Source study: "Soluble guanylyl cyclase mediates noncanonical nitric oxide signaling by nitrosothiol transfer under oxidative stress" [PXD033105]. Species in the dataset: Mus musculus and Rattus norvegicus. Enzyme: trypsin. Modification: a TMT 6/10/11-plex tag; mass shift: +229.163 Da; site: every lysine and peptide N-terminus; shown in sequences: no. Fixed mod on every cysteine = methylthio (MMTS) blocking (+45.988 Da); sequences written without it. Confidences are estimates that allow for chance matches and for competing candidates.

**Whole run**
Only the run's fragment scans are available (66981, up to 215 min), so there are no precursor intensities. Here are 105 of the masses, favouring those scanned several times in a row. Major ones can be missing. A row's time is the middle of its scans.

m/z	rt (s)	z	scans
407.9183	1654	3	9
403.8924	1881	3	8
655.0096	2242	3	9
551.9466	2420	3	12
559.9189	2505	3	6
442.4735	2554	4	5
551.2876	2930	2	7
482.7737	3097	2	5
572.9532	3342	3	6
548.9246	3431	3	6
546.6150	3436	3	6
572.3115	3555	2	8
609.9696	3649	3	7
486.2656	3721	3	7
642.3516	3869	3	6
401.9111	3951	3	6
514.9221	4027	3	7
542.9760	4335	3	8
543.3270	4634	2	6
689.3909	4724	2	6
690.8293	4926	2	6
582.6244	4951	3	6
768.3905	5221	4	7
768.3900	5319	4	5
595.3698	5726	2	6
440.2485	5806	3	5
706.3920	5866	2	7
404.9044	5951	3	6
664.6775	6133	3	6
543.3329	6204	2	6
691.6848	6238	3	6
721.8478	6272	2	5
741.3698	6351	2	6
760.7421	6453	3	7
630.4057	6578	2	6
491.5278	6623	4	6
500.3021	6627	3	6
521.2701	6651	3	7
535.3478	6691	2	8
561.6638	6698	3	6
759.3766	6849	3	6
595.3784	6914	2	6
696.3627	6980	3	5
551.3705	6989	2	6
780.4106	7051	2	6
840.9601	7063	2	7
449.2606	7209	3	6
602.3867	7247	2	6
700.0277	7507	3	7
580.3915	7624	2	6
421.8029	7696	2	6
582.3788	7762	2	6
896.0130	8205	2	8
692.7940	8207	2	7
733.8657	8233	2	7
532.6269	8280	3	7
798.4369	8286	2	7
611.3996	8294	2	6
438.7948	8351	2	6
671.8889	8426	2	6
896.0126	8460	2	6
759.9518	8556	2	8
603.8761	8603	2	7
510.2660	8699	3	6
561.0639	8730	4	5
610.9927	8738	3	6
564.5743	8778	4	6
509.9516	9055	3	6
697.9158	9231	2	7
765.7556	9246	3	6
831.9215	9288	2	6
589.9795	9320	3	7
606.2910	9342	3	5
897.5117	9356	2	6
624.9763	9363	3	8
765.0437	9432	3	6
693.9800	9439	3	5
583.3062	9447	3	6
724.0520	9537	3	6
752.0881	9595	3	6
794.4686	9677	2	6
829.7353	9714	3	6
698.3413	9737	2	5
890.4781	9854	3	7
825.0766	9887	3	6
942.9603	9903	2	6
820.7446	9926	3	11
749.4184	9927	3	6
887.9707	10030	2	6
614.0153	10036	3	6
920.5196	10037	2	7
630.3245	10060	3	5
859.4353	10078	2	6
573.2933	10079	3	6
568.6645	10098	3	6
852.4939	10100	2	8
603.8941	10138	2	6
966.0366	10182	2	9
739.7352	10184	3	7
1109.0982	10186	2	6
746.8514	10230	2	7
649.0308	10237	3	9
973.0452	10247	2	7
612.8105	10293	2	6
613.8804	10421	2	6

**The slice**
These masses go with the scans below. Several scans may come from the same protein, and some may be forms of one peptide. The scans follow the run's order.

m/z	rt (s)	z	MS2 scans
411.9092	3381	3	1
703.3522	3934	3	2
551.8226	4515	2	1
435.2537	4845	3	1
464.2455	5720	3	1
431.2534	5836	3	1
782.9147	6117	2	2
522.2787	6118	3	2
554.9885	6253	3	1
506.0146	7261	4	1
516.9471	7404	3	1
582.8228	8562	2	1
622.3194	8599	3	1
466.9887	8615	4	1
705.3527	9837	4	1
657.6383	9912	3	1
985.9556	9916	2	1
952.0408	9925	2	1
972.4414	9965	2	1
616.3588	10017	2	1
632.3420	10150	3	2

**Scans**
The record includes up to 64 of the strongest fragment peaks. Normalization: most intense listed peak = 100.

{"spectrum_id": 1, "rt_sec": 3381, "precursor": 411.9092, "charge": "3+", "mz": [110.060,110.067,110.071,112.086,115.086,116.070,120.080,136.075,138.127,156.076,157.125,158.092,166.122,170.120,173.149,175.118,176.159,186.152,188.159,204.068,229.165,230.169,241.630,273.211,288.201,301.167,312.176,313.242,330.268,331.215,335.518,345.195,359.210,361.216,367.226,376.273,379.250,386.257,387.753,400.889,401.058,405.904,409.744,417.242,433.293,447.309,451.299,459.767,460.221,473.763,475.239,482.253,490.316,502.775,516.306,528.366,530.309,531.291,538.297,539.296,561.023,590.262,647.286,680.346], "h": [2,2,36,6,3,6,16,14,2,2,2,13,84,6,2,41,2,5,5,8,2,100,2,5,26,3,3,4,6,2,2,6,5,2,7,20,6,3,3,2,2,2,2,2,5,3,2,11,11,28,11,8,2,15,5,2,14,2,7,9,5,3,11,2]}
Sequences that fit: no confident match

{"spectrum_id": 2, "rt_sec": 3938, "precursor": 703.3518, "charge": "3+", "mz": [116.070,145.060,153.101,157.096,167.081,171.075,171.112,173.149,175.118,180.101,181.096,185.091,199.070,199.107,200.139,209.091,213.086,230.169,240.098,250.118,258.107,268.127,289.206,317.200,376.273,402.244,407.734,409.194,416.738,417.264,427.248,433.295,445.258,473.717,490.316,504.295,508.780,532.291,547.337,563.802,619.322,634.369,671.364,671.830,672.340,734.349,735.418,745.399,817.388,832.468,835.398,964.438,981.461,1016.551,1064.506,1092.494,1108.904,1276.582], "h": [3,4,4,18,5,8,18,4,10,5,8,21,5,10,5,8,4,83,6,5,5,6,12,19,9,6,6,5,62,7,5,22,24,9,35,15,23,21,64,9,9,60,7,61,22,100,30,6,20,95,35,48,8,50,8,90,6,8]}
Sequences that fit:
1) SQSSDTEQPSPTSGGGK (prob. 99%)
From: Eukaryotic translation initiation factor 4B (Eif4b, Q8BGD9, Mus musculus)
Fragment assignments:
y1 +K 376.273
y2 +G 433.295
y3 +G 490.316
y4 +G 547.337
y5 +S 634.369
y6 +T 735.418
y7 +P 832.468
y7²⁺ 416.738
y9 +PS 1016.551
y9²⁺ 508.780
b1 +S 317.200
b2 +Q 445.258
b3 +S 532.291
b4 +S 619.322
b5 +D 734.349
b6 +T 835.398
b7 +E 964.438
b8 +Q 1092.494
b10 +PS 1276.582
y7-H2O²⁺ 407.734
y10-H2O²⁺ 563.802
b2-H2O 427.248
b6-H2O 817.388
a1 289.206
a2 417.264
a3 504.295
a8 1064.506
int. SG 145.060
int. PS-CO 157.096
int. PS-H2O 167.081
int. PT-CO 171.112
int. PT-H2O 181.096
int. PS 185.091
int. PT 199.107
int. EQ-H2O 240.098
int. EQ 258.107
whole tag 230.169

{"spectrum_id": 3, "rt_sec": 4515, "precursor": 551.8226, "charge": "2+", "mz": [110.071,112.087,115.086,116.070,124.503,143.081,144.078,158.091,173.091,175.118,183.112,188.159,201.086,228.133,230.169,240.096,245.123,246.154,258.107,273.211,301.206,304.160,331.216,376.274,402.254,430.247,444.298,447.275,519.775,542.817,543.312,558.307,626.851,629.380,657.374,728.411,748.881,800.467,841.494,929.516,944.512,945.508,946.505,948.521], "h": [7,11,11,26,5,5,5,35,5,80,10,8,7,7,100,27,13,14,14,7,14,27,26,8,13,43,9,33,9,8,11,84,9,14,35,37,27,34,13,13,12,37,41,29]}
Sequences that fit:
1) AEQVALSR (prob. 99%)
From: Glucose-6-phosphate 1-dehydrogenase (G6pdx, P05370, Rattus norvegicus)
Fragment assignments:
y1 +R 175.118
b1 +A 301.206
b2 +E 430.247
b3 +Q 558.307
b4 +V 657.374
b5 +A 728.411
b6 +L 841.494
y1-NH3 158.091
y2-NH3 245.123
a1 273.211
a2 402.254
a4 629.380
p-H2O²⁺ 542.817
p-NH3²⁺ 543.312
Imm-R-NH3 112.087
whole tag 230.169

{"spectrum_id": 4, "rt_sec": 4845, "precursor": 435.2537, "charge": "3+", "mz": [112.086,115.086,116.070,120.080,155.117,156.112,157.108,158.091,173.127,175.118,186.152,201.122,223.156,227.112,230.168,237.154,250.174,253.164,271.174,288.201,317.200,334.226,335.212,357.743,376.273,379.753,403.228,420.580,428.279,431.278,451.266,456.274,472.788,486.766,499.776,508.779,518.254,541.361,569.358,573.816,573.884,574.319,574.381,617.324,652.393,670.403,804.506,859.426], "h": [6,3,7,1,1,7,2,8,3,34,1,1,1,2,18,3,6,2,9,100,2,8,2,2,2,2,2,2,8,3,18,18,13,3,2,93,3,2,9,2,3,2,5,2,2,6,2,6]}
Sequences that fit:
1) SRLTVDDIR (prob. 99%)
From: Glucose-6-phosphate 1-dehydrogenase (G6pdx, P05370, Rattus norvegicus)
Fragment assignments:
y1 +R 175.118
y2 +I 288.201
y3 +D 403.228
y4 +D 518.254
y5 +V 617.324
b1 +S 317.200
b2²⁺ +R 237.154
b6²⁺ 451.266
b7²⁺ +D 508.779
y1-H2O 157.108
y1-NH3 158.091
y2-NH3 271.174
b2-NH3 456.274
b3-NH3 569.358
b4-NH3 670.403
b4-H2O²⁺ 335.212
b7-H2O²⁺ 499.776
int. TV-CO 173.127
int. TV 201.122
Imm-R-NH3 112.086
whole tag 230.168

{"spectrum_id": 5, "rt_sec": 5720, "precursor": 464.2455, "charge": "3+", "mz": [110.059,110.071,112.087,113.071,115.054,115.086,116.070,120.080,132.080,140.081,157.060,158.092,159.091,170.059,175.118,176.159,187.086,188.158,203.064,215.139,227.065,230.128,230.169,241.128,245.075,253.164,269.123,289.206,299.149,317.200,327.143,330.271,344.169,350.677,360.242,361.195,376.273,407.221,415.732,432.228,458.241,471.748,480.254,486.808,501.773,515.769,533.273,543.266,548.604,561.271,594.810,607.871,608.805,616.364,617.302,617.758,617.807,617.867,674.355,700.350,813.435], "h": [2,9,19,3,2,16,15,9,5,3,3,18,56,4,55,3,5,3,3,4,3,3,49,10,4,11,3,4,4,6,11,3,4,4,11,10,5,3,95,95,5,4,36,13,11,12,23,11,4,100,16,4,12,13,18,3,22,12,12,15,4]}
Sequences that fit:
1) SDELREAWR (prob. 99%)
From: Glucose-6-phosphate 1-dehydrogenase (G6pdx, P05370, Rattus norvegicus)
Fragment assignments:
y1 +R 175.118
y2 +W 361.195
b1 +S 317.200
b2 +D 432.228
b3 +E 561.271
b4 +L 674.355
b5²⁺ +R 415.732
b6²⁺ +E 480.254
b7²⁺ +A 515.769
b8²⁺ +W 608.805
y1-NH3 158.092
y2-NH3 344.169
y5-NH3 700.350
y5-NH3²⁺ 350.677
b3-H2O 543.266
b5-NH3 813.435
b5-NH3²⁺ 407.221
a1 289.206
a3 533.273
p-H2O³⁺ 458.241
int. DE-H2O 227.065
int. DE 245.075
Imm-R-NH3 112.087
Imm-W 159.091
whole tag 230.169

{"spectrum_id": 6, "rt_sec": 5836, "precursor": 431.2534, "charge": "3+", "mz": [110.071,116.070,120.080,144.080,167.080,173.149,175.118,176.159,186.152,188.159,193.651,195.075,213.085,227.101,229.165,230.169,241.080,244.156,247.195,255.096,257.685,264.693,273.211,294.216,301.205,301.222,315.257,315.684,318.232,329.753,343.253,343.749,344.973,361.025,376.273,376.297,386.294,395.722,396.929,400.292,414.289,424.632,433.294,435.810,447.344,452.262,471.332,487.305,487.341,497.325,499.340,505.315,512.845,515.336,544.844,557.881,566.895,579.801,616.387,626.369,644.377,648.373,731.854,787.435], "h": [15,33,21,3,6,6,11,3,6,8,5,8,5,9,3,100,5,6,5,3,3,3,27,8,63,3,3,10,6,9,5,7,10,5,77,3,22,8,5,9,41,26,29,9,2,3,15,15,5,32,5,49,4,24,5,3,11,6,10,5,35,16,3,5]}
Sequences that fit: unknown

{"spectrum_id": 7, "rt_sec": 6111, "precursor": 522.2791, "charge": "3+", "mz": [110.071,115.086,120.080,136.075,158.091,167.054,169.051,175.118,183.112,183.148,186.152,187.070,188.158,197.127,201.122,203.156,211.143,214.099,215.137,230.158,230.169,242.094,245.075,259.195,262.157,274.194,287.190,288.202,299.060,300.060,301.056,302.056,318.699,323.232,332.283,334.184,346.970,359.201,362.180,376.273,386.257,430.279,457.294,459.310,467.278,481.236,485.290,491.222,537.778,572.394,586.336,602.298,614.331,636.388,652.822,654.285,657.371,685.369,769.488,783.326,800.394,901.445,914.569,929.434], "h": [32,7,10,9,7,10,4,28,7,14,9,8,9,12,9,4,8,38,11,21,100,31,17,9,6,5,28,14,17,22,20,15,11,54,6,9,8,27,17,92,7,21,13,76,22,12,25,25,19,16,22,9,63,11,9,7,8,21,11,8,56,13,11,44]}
Sequences that fit:
1) GPTEADELM[+15.9949]K (prob. 99%)
From: Glucose-6-phosphate 1-dehydrogenase (G6pdx, P05370, Rattus norvegicus)
Fragment assignments:
y1 +K 376.273
y2²⁺ +M[+15.9949] 262.157
y3 +L 636.388
y3²⁺ 318.699
b1 +G 287.190
b3 +PT 485.290
b4 +E 614.331
b5 +A 685.369
b6 +D 800.394
b7 +E 929.434
y2-CH4SO 459.310
y2-CH4SO²⁺ 230.158
y3-CH4SO 572.394
b3-H2O 467.278
a1 259.195
a3 457.294
a4 586.336
a5 657.371
a7 901.445
whole tag 230.169

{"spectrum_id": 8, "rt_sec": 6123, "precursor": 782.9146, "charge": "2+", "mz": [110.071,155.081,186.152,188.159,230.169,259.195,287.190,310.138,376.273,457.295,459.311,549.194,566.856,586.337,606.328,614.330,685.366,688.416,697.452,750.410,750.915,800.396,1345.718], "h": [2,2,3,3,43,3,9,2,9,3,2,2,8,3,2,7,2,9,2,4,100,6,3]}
Same neutral mass as scan 7, in a different charge state and at about the same time. Recurring here: scan 7's b1, b4, b5, b6 and y1.
Sequences that fit:
1) GPTEADELM[+15.9949]K (prob. 99%)
From: Glucose-6-phosphate 1-dehydrogenase (G6pdx, P05370, Rattus norvegicus)
Fragment assignments:
y1 +K 376.273
b1 +G 287.190
b4 +PTE 614.330
b5 +A 685.366
b6 +D 800.396
y2-CH4SO 459.311
a1 259.195
a3 457.295
a4 586.337
p-CH4SO²⁺ 750.915
whole tag 230.169

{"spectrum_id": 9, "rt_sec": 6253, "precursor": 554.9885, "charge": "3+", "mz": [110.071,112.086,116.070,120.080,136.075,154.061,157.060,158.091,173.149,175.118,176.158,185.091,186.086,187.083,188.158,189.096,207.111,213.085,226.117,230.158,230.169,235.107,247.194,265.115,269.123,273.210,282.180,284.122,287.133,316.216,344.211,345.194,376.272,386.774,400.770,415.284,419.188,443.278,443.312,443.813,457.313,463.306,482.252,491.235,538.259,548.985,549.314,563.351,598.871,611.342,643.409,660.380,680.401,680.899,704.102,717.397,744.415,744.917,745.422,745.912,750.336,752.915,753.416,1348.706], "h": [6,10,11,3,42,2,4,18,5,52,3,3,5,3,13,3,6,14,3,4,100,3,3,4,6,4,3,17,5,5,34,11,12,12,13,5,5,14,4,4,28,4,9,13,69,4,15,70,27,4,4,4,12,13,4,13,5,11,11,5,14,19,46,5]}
Sequences that fit:
1) NVKLPDAYER (prob. 99%)
From: Glucose-6-phosphate 1-dehydrogenase (G6pdx, P05370, Rattus norvegicus)
Fragment assignments:
y1 +R 175.118
y4 +AYE 538.259
y6 +PD 750.336
y9²⁺ +VKL 660.380
b1 +N 344.211
b2 +V 443.278
b3²⁺ +K 400.770
b4²⁺ +L 457.313
b6²⁺ +PD 563.351
b7²⁺ +A 598.871
b8²⁺ +Y 680.401
b9²⁺ +E 744.917
y1-NH3 158.091
y2-NH3 287.133
a1 316.216
a2 415.284
p-H2O³⁺ 548.985
p-NH3³⁺ 549.314
int. PD-CO 185.091
int. AY-CO 207.111
int. PD 213.085
int. AY 235.107
int. PDA 284.122
Imm-R-NH3 112.086
Imm-Y 136.075
whole tag 230.169
b8²⁺ 13C 680.899
b9²⁺ 13C 745.422

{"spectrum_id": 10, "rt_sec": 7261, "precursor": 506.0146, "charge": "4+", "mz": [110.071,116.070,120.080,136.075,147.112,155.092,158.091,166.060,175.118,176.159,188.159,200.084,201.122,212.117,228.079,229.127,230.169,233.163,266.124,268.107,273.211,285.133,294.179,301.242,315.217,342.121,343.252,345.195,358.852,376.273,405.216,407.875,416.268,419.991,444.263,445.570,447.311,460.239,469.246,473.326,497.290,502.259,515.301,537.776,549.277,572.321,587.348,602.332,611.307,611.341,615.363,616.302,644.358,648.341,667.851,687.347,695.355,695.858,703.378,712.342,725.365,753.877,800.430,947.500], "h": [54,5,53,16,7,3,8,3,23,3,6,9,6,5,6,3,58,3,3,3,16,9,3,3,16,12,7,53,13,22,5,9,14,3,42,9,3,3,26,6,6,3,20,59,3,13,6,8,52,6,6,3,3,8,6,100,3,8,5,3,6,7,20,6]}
Sequences that fit:
1) DVAGDIFHQQCKR (prob. 99%)
From: Glucose-6-phosphate 1-dehydrogenase (G6pdx, P05370, Rattus norvegicus)
Fragment assignments:
y1 +R 175.118
y4²⁺ +QCK 405.216
y5²⁺ +Q 469.246
y6²⁺ +H 537.776
y6³⁺ 358.852
y7²⁺ +F 611.307
y7³⁺ 407.875
y8²⁺ +I 667.851
y8³⁺ 445.570
y9²⁺ +D 725.365
y10²⁺ +G 753.877
b1 +D 345.195
b2 +V 444.263
b3 +A 515.301
b4 +G 572.321
b5 +D 687.347
b6 +I 800.430
b7 +F 947.500
y1-NH3 158.091
b3-H2O 497.290
a2 416.268
int. HQ 266.124
int. FH 285.133
Imm-H 110.071
Imm-F 120.080
whole tag 230.169
Probably mixed in: VTGDTVYNM[+15.9949]LR (3+), giving y4 549.277, b4 602.332, b5 703.378, y5 712.342

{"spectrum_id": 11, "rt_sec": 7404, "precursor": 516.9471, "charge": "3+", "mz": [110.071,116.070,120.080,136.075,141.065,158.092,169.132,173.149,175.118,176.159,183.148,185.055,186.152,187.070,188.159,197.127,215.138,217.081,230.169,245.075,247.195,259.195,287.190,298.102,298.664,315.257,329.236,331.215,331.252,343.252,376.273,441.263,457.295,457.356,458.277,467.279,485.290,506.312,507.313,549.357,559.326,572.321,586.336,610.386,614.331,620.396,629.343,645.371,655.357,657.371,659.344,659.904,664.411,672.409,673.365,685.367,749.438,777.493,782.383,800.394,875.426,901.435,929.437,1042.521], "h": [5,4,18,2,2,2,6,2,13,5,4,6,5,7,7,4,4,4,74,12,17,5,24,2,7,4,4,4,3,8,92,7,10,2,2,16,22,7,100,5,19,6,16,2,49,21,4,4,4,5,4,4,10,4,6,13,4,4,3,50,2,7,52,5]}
Against scan 8, this peptide measures about 16.00 Da lighter. Shared peaks include that scan's b1, b4, b5, b6 and y1.
Sequences that fit:
1) GPTEADELMK (prob. 99%)
From: Glucose-6-phosphate 1-dehydrogenase (G6pdx, P05370, Rattus norvegicus)
Fragment assignments:
y1 +K 376.273
y2 +M 507.313
y3 +L 620.396
y4 +E 749.438
b1 +G 287.190
b3 +PT 485.290
b4 +E 614.331
b5 +A 685.367
b6 +D 800.394
b7 +E 929.437
b8 +L 1042.521
b3-H2O 467.279
b6-H2O 782.383
a1 259.195
a3 457.295
a4 586.336
a5 657.371
int. AD 187.070
int. DE-CO 217.081
int. DE 245.075
whole tag 230.169

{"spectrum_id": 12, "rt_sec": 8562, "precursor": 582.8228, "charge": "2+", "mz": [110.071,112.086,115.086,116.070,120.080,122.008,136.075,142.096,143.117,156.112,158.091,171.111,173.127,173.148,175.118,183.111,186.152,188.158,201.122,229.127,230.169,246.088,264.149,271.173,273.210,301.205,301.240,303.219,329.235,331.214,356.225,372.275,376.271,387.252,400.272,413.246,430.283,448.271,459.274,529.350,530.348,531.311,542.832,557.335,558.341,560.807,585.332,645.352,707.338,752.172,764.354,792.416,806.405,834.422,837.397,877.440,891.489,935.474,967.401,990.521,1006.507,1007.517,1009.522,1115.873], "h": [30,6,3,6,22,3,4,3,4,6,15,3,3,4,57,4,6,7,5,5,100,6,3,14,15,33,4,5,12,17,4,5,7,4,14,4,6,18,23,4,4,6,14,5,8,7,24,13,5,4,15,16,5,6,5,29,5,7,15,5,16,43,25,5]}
Sequences that fit:
1) TQVCGILR (prob. 98%)
From: Glucose-6-phosphate 1-dehydrogenase (G6pdx, P05370, Rattus norvegicus) (or a close relative)
Fragment assignments:
y1 +R 175.118
y7 834.422
b1 +T 331.214
b2 +Q 459.274
b3 +V 558.341
b4 +C 707.338
b5 +G 764.354
b6 +I 877.440
b7 +L 990.521
y1-NH3 158.091
y2-NH3 271.173
a1 303.219
a3 530.348
Imm-R-NH3 112.086
whole tag 230.169
Probably mixed in: AVMNFVVR (2+), giving b2 400.272, b3 531.311, b4 645.352, b5 792.416, b6 891.489

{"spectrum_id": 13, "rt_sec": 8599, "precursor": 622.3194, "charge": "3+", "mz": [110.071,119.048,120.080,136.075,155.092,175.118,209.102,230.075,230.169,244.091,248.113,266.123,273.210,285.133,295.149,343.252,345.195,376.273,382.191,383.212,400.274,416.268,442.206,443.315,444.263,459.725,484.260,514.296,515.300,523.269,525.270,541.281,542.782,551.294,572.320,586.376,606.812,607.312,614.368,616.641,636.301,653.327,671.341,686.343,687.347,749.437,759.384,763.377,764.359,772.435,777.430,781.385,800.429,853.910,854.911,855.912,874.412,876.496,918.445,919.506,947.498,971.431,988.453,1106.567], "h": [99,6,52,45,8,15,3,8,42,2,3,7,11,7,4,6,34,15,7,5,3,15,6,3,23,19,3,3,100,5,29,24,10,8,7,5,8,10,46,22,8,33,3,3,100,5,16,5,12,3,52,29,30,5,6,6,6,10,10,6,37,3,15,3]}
Relative to scan 10, the neutral mass is about 156.09 Da lighter. Shared peaks include scan 10's b1, b2, b3, b4, b5, b6 and b7. Shifted by that mass, divided by the ion's charge: scan 10's y6²⁺ to 459.725 (y5²⁺ here).
Sequences that fit:
1) DVAGDIFHQQCK (prob. 99%)
From: Glucose-6-phosphate 1-dehydrogenase (G6pdx, P05370, Rattus norvegicus)
Fragment assignments:
y1 +K 376.273
y2 +C 525.270
y3 +Q 653.327
y4 +Q 781.385
y5 +H 918.445
y5²⁺ 459.725
b1 +D 345.195
b2 +V 444.263
b3 +A 515.300
b4 +G 572.320
b5 +D 687.347
b6 +I 800.429
b7 +F 947.498
b8²⁺ +H 542.782
b9²⁺ +Q 606.812
y3-NH3 636.301
y4-H2O 763.377
y4-NH3 764.359
a2 416.268
a6 772.435
a7 919.506
p-NH3³⁺ 616.641
int. AGD 244.091
int. HQ 266.123
int. FH 285.133
Imm-H 110.071
Imm-F 120.080
whole tag 230.169
b9²⁺ 13C 607.312
Probably mixed in: LGDVYVNDAFGTAHR (3+), giving y1 175.118, y3 383.212, b2 400.274, y4 484.260, y5 541.281, b4 614.368, y7 759.384, b5 777.430, y8 874.412, b6 876.496, y9 988.453

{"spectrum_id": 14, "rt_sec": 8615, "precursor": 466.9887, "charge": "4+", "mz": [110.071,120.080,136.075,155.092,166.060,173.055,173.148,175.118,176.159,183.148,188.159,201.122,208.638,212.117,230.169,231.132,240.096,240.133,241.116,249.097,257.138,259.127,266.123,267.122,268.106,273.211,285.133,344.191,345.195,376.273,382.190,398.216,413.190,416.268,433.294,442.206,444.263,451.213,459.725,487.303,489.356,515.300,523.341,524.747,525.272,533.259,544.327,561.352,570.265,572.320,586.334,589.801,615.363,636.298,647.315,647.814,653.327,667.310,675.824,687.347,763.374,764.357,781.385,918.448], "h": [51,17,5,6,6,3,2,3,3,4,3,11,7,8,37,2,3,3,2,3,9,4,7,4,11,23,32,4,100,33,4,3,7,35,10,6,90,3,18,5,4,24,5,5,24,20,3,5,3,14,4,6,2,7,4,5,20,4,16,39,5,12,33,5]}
The same neutral mass as scan 13, in a different charge state and at about the same time. Recurring here: scan 13's b4, b5, y1, y2, y3, y4, y5 and y5²⁺.
Sequences that fit:
1) DVAGDIFHQQCK (prob. 99%)
From: Glucose-6-phosphate 1-dehydrogenase (G6pdx, P05370, Rattus norvegicus)
Fragment assignments:
y1 +K 376.273
y2 +C 525.272
y3 +Q 653.327
y4 +Q 781.385
y5 +H 918.448
y5²⁺ 459.725
y6²⁺ +F 533.259
y7²⁺ +I 589.801
y8²⁺ +D 647.315
y9²⁺ +G 675.824
b1 +D 345.195
b2 +V 444.263
b3 +A 515.300
b4 +G 572.320
b5 +D 687.347
y3-NH3 636.298
y4-H2O 763.374
y4-NH3 764.357
y5-NH3²⁺ 451.213
y6-NH3²⁺ 524.747
y9-NH3²⁺ 667.310
a2 416.268
a3 487.303
a4 544.327
int. GD 173.055
int. FH-CO 257.138
int. HQ 266.123
int. FH 285.133
int. IFH 398.216
int. FHQ 413.190
Imm-H 110.071
Imm-F 120.080
whole tag 230.169
y8²⁺ 13C 647.814

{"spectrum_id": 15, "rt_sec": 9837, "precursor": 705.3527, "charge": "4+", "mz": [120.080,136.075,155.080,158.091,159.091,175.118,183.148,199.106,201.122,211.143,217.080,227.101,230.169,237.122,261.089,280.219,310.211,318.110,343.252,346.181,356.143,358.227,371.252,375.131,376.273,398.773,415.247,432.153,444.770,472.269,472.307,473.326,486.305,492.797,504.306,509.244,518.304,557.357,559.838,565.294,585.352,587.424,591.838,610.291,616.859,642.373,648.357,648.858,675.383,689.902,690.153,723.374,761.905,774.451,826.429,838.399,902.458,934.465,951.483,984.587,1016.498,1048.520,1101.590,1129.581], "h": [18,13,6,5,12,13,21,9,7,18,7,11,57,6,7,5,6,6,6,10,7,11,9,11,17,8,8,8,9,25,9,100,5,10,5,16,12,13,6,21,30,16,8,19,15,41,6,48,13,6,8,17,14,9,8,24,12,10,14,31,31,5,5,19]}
Sequences that fit:
1) KPGM[+15.9949]FFNPEESELDLTYGNR (prob. 99%)
From: Glucose-6-phosphate 1-dehydrogenase (G6pdx, P05370, Rattus norvegicus)
Fragment assignments:
y1 +R 175.118
y3 +GN 346.181
y4 +Y 509.244
y5 +T 610.291
y6 +L 723.374
y7 +D 838.399
y8 +L 951.483
b1 +K 587.424
b3²⁺ +PG 371.252
b4²⁺ +M[+15.9949] 444.770
b5²⁺ +F 518.304
b6²⁺ +F 591.838
b7²⁺ +N 648.858
b9²⁺ +PE 761.905
b10²⁺ +E 826.429
b12²⁺ +SE 934.465
b14²⁺ +LD 1048.520
y1-NH3 158.091
int. PEE 356.143
Imm-F 120.080
Imm-Y 136.075
whole tag 230.169

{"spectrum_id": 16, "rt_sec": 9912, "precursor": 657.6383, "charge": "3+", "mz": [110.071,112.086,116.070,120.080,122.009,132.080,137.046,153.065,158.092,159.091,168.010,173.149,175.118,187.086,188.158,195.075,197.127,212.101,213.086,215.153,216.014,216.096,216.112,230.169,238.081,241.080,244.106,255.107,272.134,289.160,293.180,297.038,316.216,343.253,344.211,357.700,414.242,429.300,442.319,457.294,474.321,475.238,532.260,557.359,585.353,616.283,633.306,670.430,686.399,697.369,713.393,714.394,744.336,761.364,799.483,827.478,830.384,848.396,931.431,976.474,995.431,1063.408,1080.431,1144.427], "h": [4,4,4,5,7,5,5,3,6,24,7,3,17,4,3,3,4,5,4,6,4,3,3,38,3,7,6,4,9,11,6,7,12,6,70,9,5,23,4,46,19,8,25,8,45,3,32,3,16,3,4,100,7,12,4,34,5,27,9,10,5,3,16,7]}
Sequences that fit:
1) NIQEICM[+15.9949]SQTGWNR (prob. 99%)
From: Glucose-6-phosphate 1-dehydrogenase (G6pdx, P05370, Rattus norvegicus)
Fragment assignments:
y1 +R 175.118
y2 +N 289.160
y3 +W 475.238
y4 +G 532.260
y5 +T 633.306
y6 +Q 761.364
y7 +S 848.396
y8 +M[+15.9949] 995.431
y9 +C 1144.427
b1 +N 344.211
b2 +I 457.294
b3 +Q 585.353
b4 +E 714.394
b5 +I 827.478
b6 +C 976.474
y1-NH3 158.092
y2-NH3 272.134
y5-NH3 616.283
y6-NH3 744.336
y7-H2O 830.384
y8-CH4SO 931.431
y9-CH4SO 1080.431
b4-NH3 697.369
a1 316.216
a2 429.300
a3 557.359
a4 686.399
a5 799.483
int. SQ 216.096
int. GW-CO 216.112
int. GW 244.106
int. CM[+15.9949] 297.038
Imm-R-NH3 112.086
Imm-W 159.091
whole tag 230.169

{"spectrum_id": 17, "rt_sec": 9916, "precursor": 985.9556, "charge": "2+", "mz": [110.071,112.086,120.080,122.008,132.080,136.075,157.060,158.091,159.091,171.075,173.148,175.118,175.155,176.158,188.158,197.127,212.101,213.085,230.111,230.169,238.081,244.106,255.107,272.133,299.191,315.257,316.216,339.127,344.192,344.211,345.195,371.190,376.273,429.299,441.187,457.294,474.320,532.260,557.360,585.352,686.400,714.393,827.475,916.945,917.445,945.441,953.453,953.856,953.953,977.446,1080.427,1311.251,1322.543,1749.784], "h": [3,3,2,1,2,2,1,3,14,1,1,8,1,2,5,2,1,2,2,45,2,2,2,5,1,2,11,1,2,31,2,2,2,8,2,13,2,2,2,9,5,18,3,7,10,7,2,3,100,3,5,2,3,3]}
Same neutral mass as scan 16, at another charge and at about the same time. Shared peaks include that scan's b1, b2, b3, b4, b5, y1 and y4.
Sequences that fit:
1) NIQEICM[+15.9949]SQTGWNR (prob. 99%)
From: Glucose-6-phosphate 1-dehydrogenase (G6pdx, P05370, Rattus norvegicus)
Fragment assignments:
y1 +R 175.118
y4 +GWN 532.260
b1 +N 344.211
b2 +I 457.294
b3 +Q 585.352
b4 +E 714.393
b5 +I 827.475
y1-NH3 158.091
y2-NH3 272.133
y9-CH4SO 1080.427
a1 316.216
a2 429.299
a3 557.360
a4 686.400
p-CH4SO²⁺ 953.953
p-NH3²⁺ 977.446
int. IQE 371.190
Imm-R-NH3 112.086
Imm-W 159.091
whole tag 230.169

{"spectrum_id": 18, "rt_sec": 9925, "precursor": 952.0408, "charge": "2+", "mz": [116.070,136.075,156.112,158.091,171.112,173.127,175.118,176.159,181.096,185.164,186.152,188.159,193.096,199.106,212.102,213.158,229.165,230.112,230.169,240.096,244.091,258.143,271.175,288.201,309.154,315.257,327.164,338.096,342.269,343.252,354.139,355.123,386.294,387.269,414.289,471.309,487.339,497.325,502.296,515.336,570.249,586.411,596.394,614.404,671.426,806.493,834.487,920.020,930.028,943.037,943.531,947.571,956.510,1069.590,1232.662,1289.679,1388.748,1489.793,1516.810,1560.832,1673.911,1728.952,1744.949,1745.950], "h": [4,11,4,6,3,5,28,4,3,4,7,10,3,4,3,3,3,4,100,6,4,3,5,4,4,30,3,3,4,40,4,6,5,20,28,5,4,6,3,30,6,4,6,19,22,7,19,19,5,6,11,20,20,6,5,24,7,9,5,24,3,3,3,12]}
Sequences that fit:
1) IATVGYLPTQQDVLR (prob. 99%)
From: Guanine nucleotide-binding protein subunit alpha-11 (Gna11, Q9JID2, Rattus norvegicus)
Fragment assignments:
y1 +R 175.118
y2 +L 288.201
y3 +V 387.269
y4 +D 502.296
y8 956.510
y9 +L 1069.590
y10 +Y 1232.662
y11 +G 1289.679
y12 +V 1388.748
y13 +T 1489.793
y14 +A 1560.832
b1 +I 343.252
b2 +A 414.289
b3 +T 515.336
b4 +V 614.404
b5 +G 671.426
b6 +Y 834.487
b7 +L 947.571
b12 1516.810
b14 +VL 1728.952
y1-NH3 158.091
y2-NH3 271.175
b3-H2O 497.325
b4-H2O 596.394
a1 315.257
a2 386.294
a3 487.339
a4 586.411
a6 806.493
p-H2O²⁺ 943.037
p-NH3²⁺ 943.531
int. PT-CO 171.112
int. PT-H2O 181.096
int. VL-CO 185.164
int. PT 199.106
int. TQ-H2O 212.102
int. VL 213.158
int. TQ 230.112
int. QD 244.091
int. TVG 258.143
int. PTQ-H2O 309.154
int. PTQ 327.164
int. PTQQD 570.249
Imm-Y 136.075
whole tag 230.169

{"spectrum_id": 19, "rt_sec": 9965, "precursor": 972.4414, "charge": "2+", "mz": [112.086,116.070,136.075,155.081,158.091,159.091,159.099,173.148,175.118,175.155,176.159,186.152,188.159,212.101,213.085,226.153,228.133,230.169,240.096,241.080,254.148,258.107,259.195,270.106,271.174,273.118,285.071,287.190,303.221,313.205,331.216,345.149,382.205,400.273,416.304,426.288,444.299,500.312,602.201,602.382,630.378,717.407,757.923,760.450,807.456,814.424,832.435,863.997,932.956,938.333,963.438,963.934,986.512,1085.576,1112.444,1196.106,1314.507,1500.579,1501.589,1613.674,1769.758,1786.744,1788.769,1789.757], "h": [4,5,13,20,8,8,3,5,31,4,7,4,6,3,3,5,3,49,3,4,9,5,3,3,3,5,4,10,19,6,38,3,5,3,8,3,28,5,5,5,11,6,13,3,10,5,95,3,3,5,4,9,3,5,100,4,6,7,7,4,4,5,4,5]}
Sequences that fit:
1) TLWSDPGVQECYDR (prob. 99%)
From: Guanine nucleotide-binding protein subunit alpha-11 (Gna11, Q9JID2, Rattus norvegicus)
Fragment assignments:
y1 +R 175.118
y4 +CYD 602.201
y9 1112.444
y11 +SD 1314.507
y12 +W 1500.579
y13 +L 1613.674
b1 +T 331.216
b2 +L 444.299
b3 +W 630.378
b4 +S 717.407
b5 +D 832.435
b7 +PG 986.512
b8 +V 1085.576
b13 1769.758
y1-NH3 158.091
y2-NH3 273.118
b2-H2O 426.288
b5-H2O 814.424
a1 303.221
a2 416.304
a3 602.382
p-H2O²⁺ 963.438
p-NH3²⁺ 963.934
int. PG 155.081
int. DP 213.085
int. VQ 228.133
int. QE-H2O 240.096
int. PGV 254.148
int. QE 258.107
int. DPG 270.106
int. PGVQ 382.205
Imm-R-NH3 112.086
Imm-Y 136.075
Imm-W 159.091
whole tag 230.169
y12 13C 1501.589

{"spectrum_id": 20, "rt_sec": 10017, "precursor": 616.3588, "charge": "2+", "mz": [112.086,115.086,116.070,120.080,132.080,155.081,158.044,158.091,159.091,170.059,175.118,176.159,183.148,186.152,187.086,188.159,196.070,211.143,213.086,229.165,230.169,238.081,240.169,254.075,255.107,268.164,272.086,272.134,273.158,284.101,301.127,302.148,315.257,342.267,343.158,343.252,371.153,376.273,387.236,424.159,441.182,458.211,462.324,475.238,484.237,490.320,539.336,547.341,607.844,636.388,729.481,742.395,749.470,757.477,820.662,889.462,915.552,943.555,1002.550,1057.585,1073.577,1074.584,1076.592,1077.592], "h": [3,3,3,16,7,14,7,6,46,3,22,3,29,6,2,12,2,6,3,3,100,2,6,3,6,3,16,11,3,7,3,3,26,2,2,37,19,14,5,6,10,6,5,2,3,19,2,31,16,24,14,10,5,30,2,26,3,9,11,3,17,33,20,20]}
Sequences that fit:
1) IFGPIWNR (prob. 99%)
From: Glucose-6-phosphate 1-dehydrogenase (G6pdx, P05370, Rattus norvegicus)
Fragment assignments:
y1 +R 175.118
y3 +WN 475.238
y6 +GPI 742.395
y7 +F 889.462
b1 +I 343.252
b2 +F 490.320
b3 +G 547.341
b5 +PI 757.477
b6 +W 943.555
y1-NH3 158.091
y2-NH3 272.134
y3-NH3 458.211
a1 315.257
a2 462.324
a5 729.481
p-NH3²⁺ 607.844
int. GP 155.081
int. PI-CO 183.148
int. PI 211.143
int. GPI 268.164
int. WN 301.127
int. FGP 302.148
Imm-R-NH3 112.086
Imm-F 120.080
Imm-W 159.091
whole tag 230.169

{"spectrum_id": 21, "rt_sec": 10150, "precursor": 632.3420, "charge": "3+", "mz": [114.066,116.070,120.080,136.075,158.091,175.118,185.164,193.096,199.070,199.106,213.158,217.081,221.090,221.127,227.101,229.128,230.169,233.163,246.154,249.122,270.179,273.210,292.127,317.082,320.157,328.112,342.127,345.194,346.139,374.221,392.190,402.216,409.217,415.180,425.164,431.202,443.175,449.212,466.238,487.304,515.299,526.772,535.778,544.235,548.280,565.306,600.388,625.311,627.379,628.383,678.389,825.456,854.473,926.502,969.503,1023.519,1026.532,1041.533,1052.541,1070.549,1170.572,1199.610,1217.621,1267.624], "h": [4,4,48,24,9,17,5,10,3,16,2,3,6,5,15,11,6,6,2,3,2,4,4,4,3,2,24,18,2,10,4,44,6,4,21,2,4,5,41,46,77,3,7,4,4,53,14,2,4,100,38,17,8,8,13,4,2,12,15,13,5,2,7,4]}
Sequences that fit:
1) DGLLPEDTFIVGYAR (prob. 99%)
From: Glucose-6-phosphate 1-dehydrogenase (G6pdx, P05370, Rattus norvegicus)
Fragment assignments:
y1 +R 175.118
y2 +A 246.154
y3 +Y 409.217
y4 +G 466.238
y5 +V 565.306
y6 +I 678.389
y7 +F 825.456
y8 +T 926.502
y9 +D 1041.533
y10 +E 1170.572
y11 +P 1267.624
b1 +D 345.194
b2 +G 402.216
b3 +L 515.299
b4 +L 628.383
b6 +PE 854.473
b7 +D 969.503
b8 +T 1070.549
b9 +F 1217.621
y1-NH3 158.091
y2-NH3 229.128
y3-NH3 392.190
y4-NH3 449.212
y5-NH3 548.280
y9-H2O 1023.519
y11-H2O²⁺ 625.311
b8-H2O 1052.541
b9-H2O 1199.610
a2 374.221
a3 487.304
a4 600.388
int. IV-CO 185.164
int. GY-CO 193.096
int. DT-H2O 199.070
int. PE-CO 199.106
int. IV 213.158
int. DT 217.081
int. GY 221.090
int. TF-CO 221.127
int. PE 227.101
int. TF 249.122
int. IVG 270.179
int. GYA 292.127
int. VGY 320.157
int. PED 342.127
int. PEDT 443.175
Imm-F 120.080
Imm-Y 136.075
whole tag 230.169

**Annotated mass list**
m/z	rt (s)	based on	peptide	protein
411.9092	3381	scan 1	unknown	-
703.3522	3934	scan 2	SQSSDTEQPSPTSGGGK	Eif4b
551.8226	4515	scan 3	AEQVALSR	G6pdx
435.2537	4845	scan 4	SRLTVDDIR	G6pdx
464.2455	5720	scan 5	SDELREAWR	G6pdx
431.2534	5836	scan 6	unknown	-
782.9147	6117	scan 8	GPTEADELM[+15.9949]K	G6pdx
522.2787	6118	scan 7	GPTEADELM[+15.9949]K	G6pdx
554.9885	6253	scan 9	NVKLPDAYER	G6pdx
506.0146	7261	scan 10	DVAGDIFHQQCKR	G6pdx
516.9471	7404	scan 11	GPTEADELMK	G6pdx
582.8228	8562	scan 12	TQVCGILR	G6pdx (or a close relative)
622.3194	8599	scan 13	DVAGDIFHQQCK	G6pdx
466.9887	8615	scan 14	DVAGDIFHQQCK	G6pdx
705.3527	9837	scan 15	KPGM[+15.9949]FFNPEESELDLTYGNR	G6pdx
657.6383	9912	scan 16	NIQEICM[+15.9949]SQTGWNR	G6pdx
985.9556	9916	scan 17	NIQEICM[+15.9949]SQTGWNR	G6pdx
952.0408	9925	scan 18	IATVGYLPTQQDVLR	Gna11
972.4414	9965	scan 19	TLWSDPGVQECYDR	Gna11
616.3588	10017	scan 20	IFGPIWNR	G6pdx
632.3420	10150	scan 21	DGLLPEDTFIVGYAR	G6pdx

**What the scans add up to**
- Scans 3, 4, 5, 7, 8, 9, 10, 11, 12, 13, 14, 15, 16, 17, 20 and 21: 12 peptides of Glucose-6-phosphate 1-dehydrogenase (G6pdx, P05370, Rattus norvegicus). These scans cover residues 2-17, 58-81, 153-166, 220-227, 375-387, 408-427, 430-439, 455-463 and 488-497 of its 515 residues. 1 of the peptides could also come from a close relative.
- Scans 18 and 19: 2 peptides of Guanine nucleotide-binding protein subunit alpha-11 (Gna11, Q9JID2, Rattus norvegicus). These scans cover residues 134-147 and 167-181 of its 359 residues.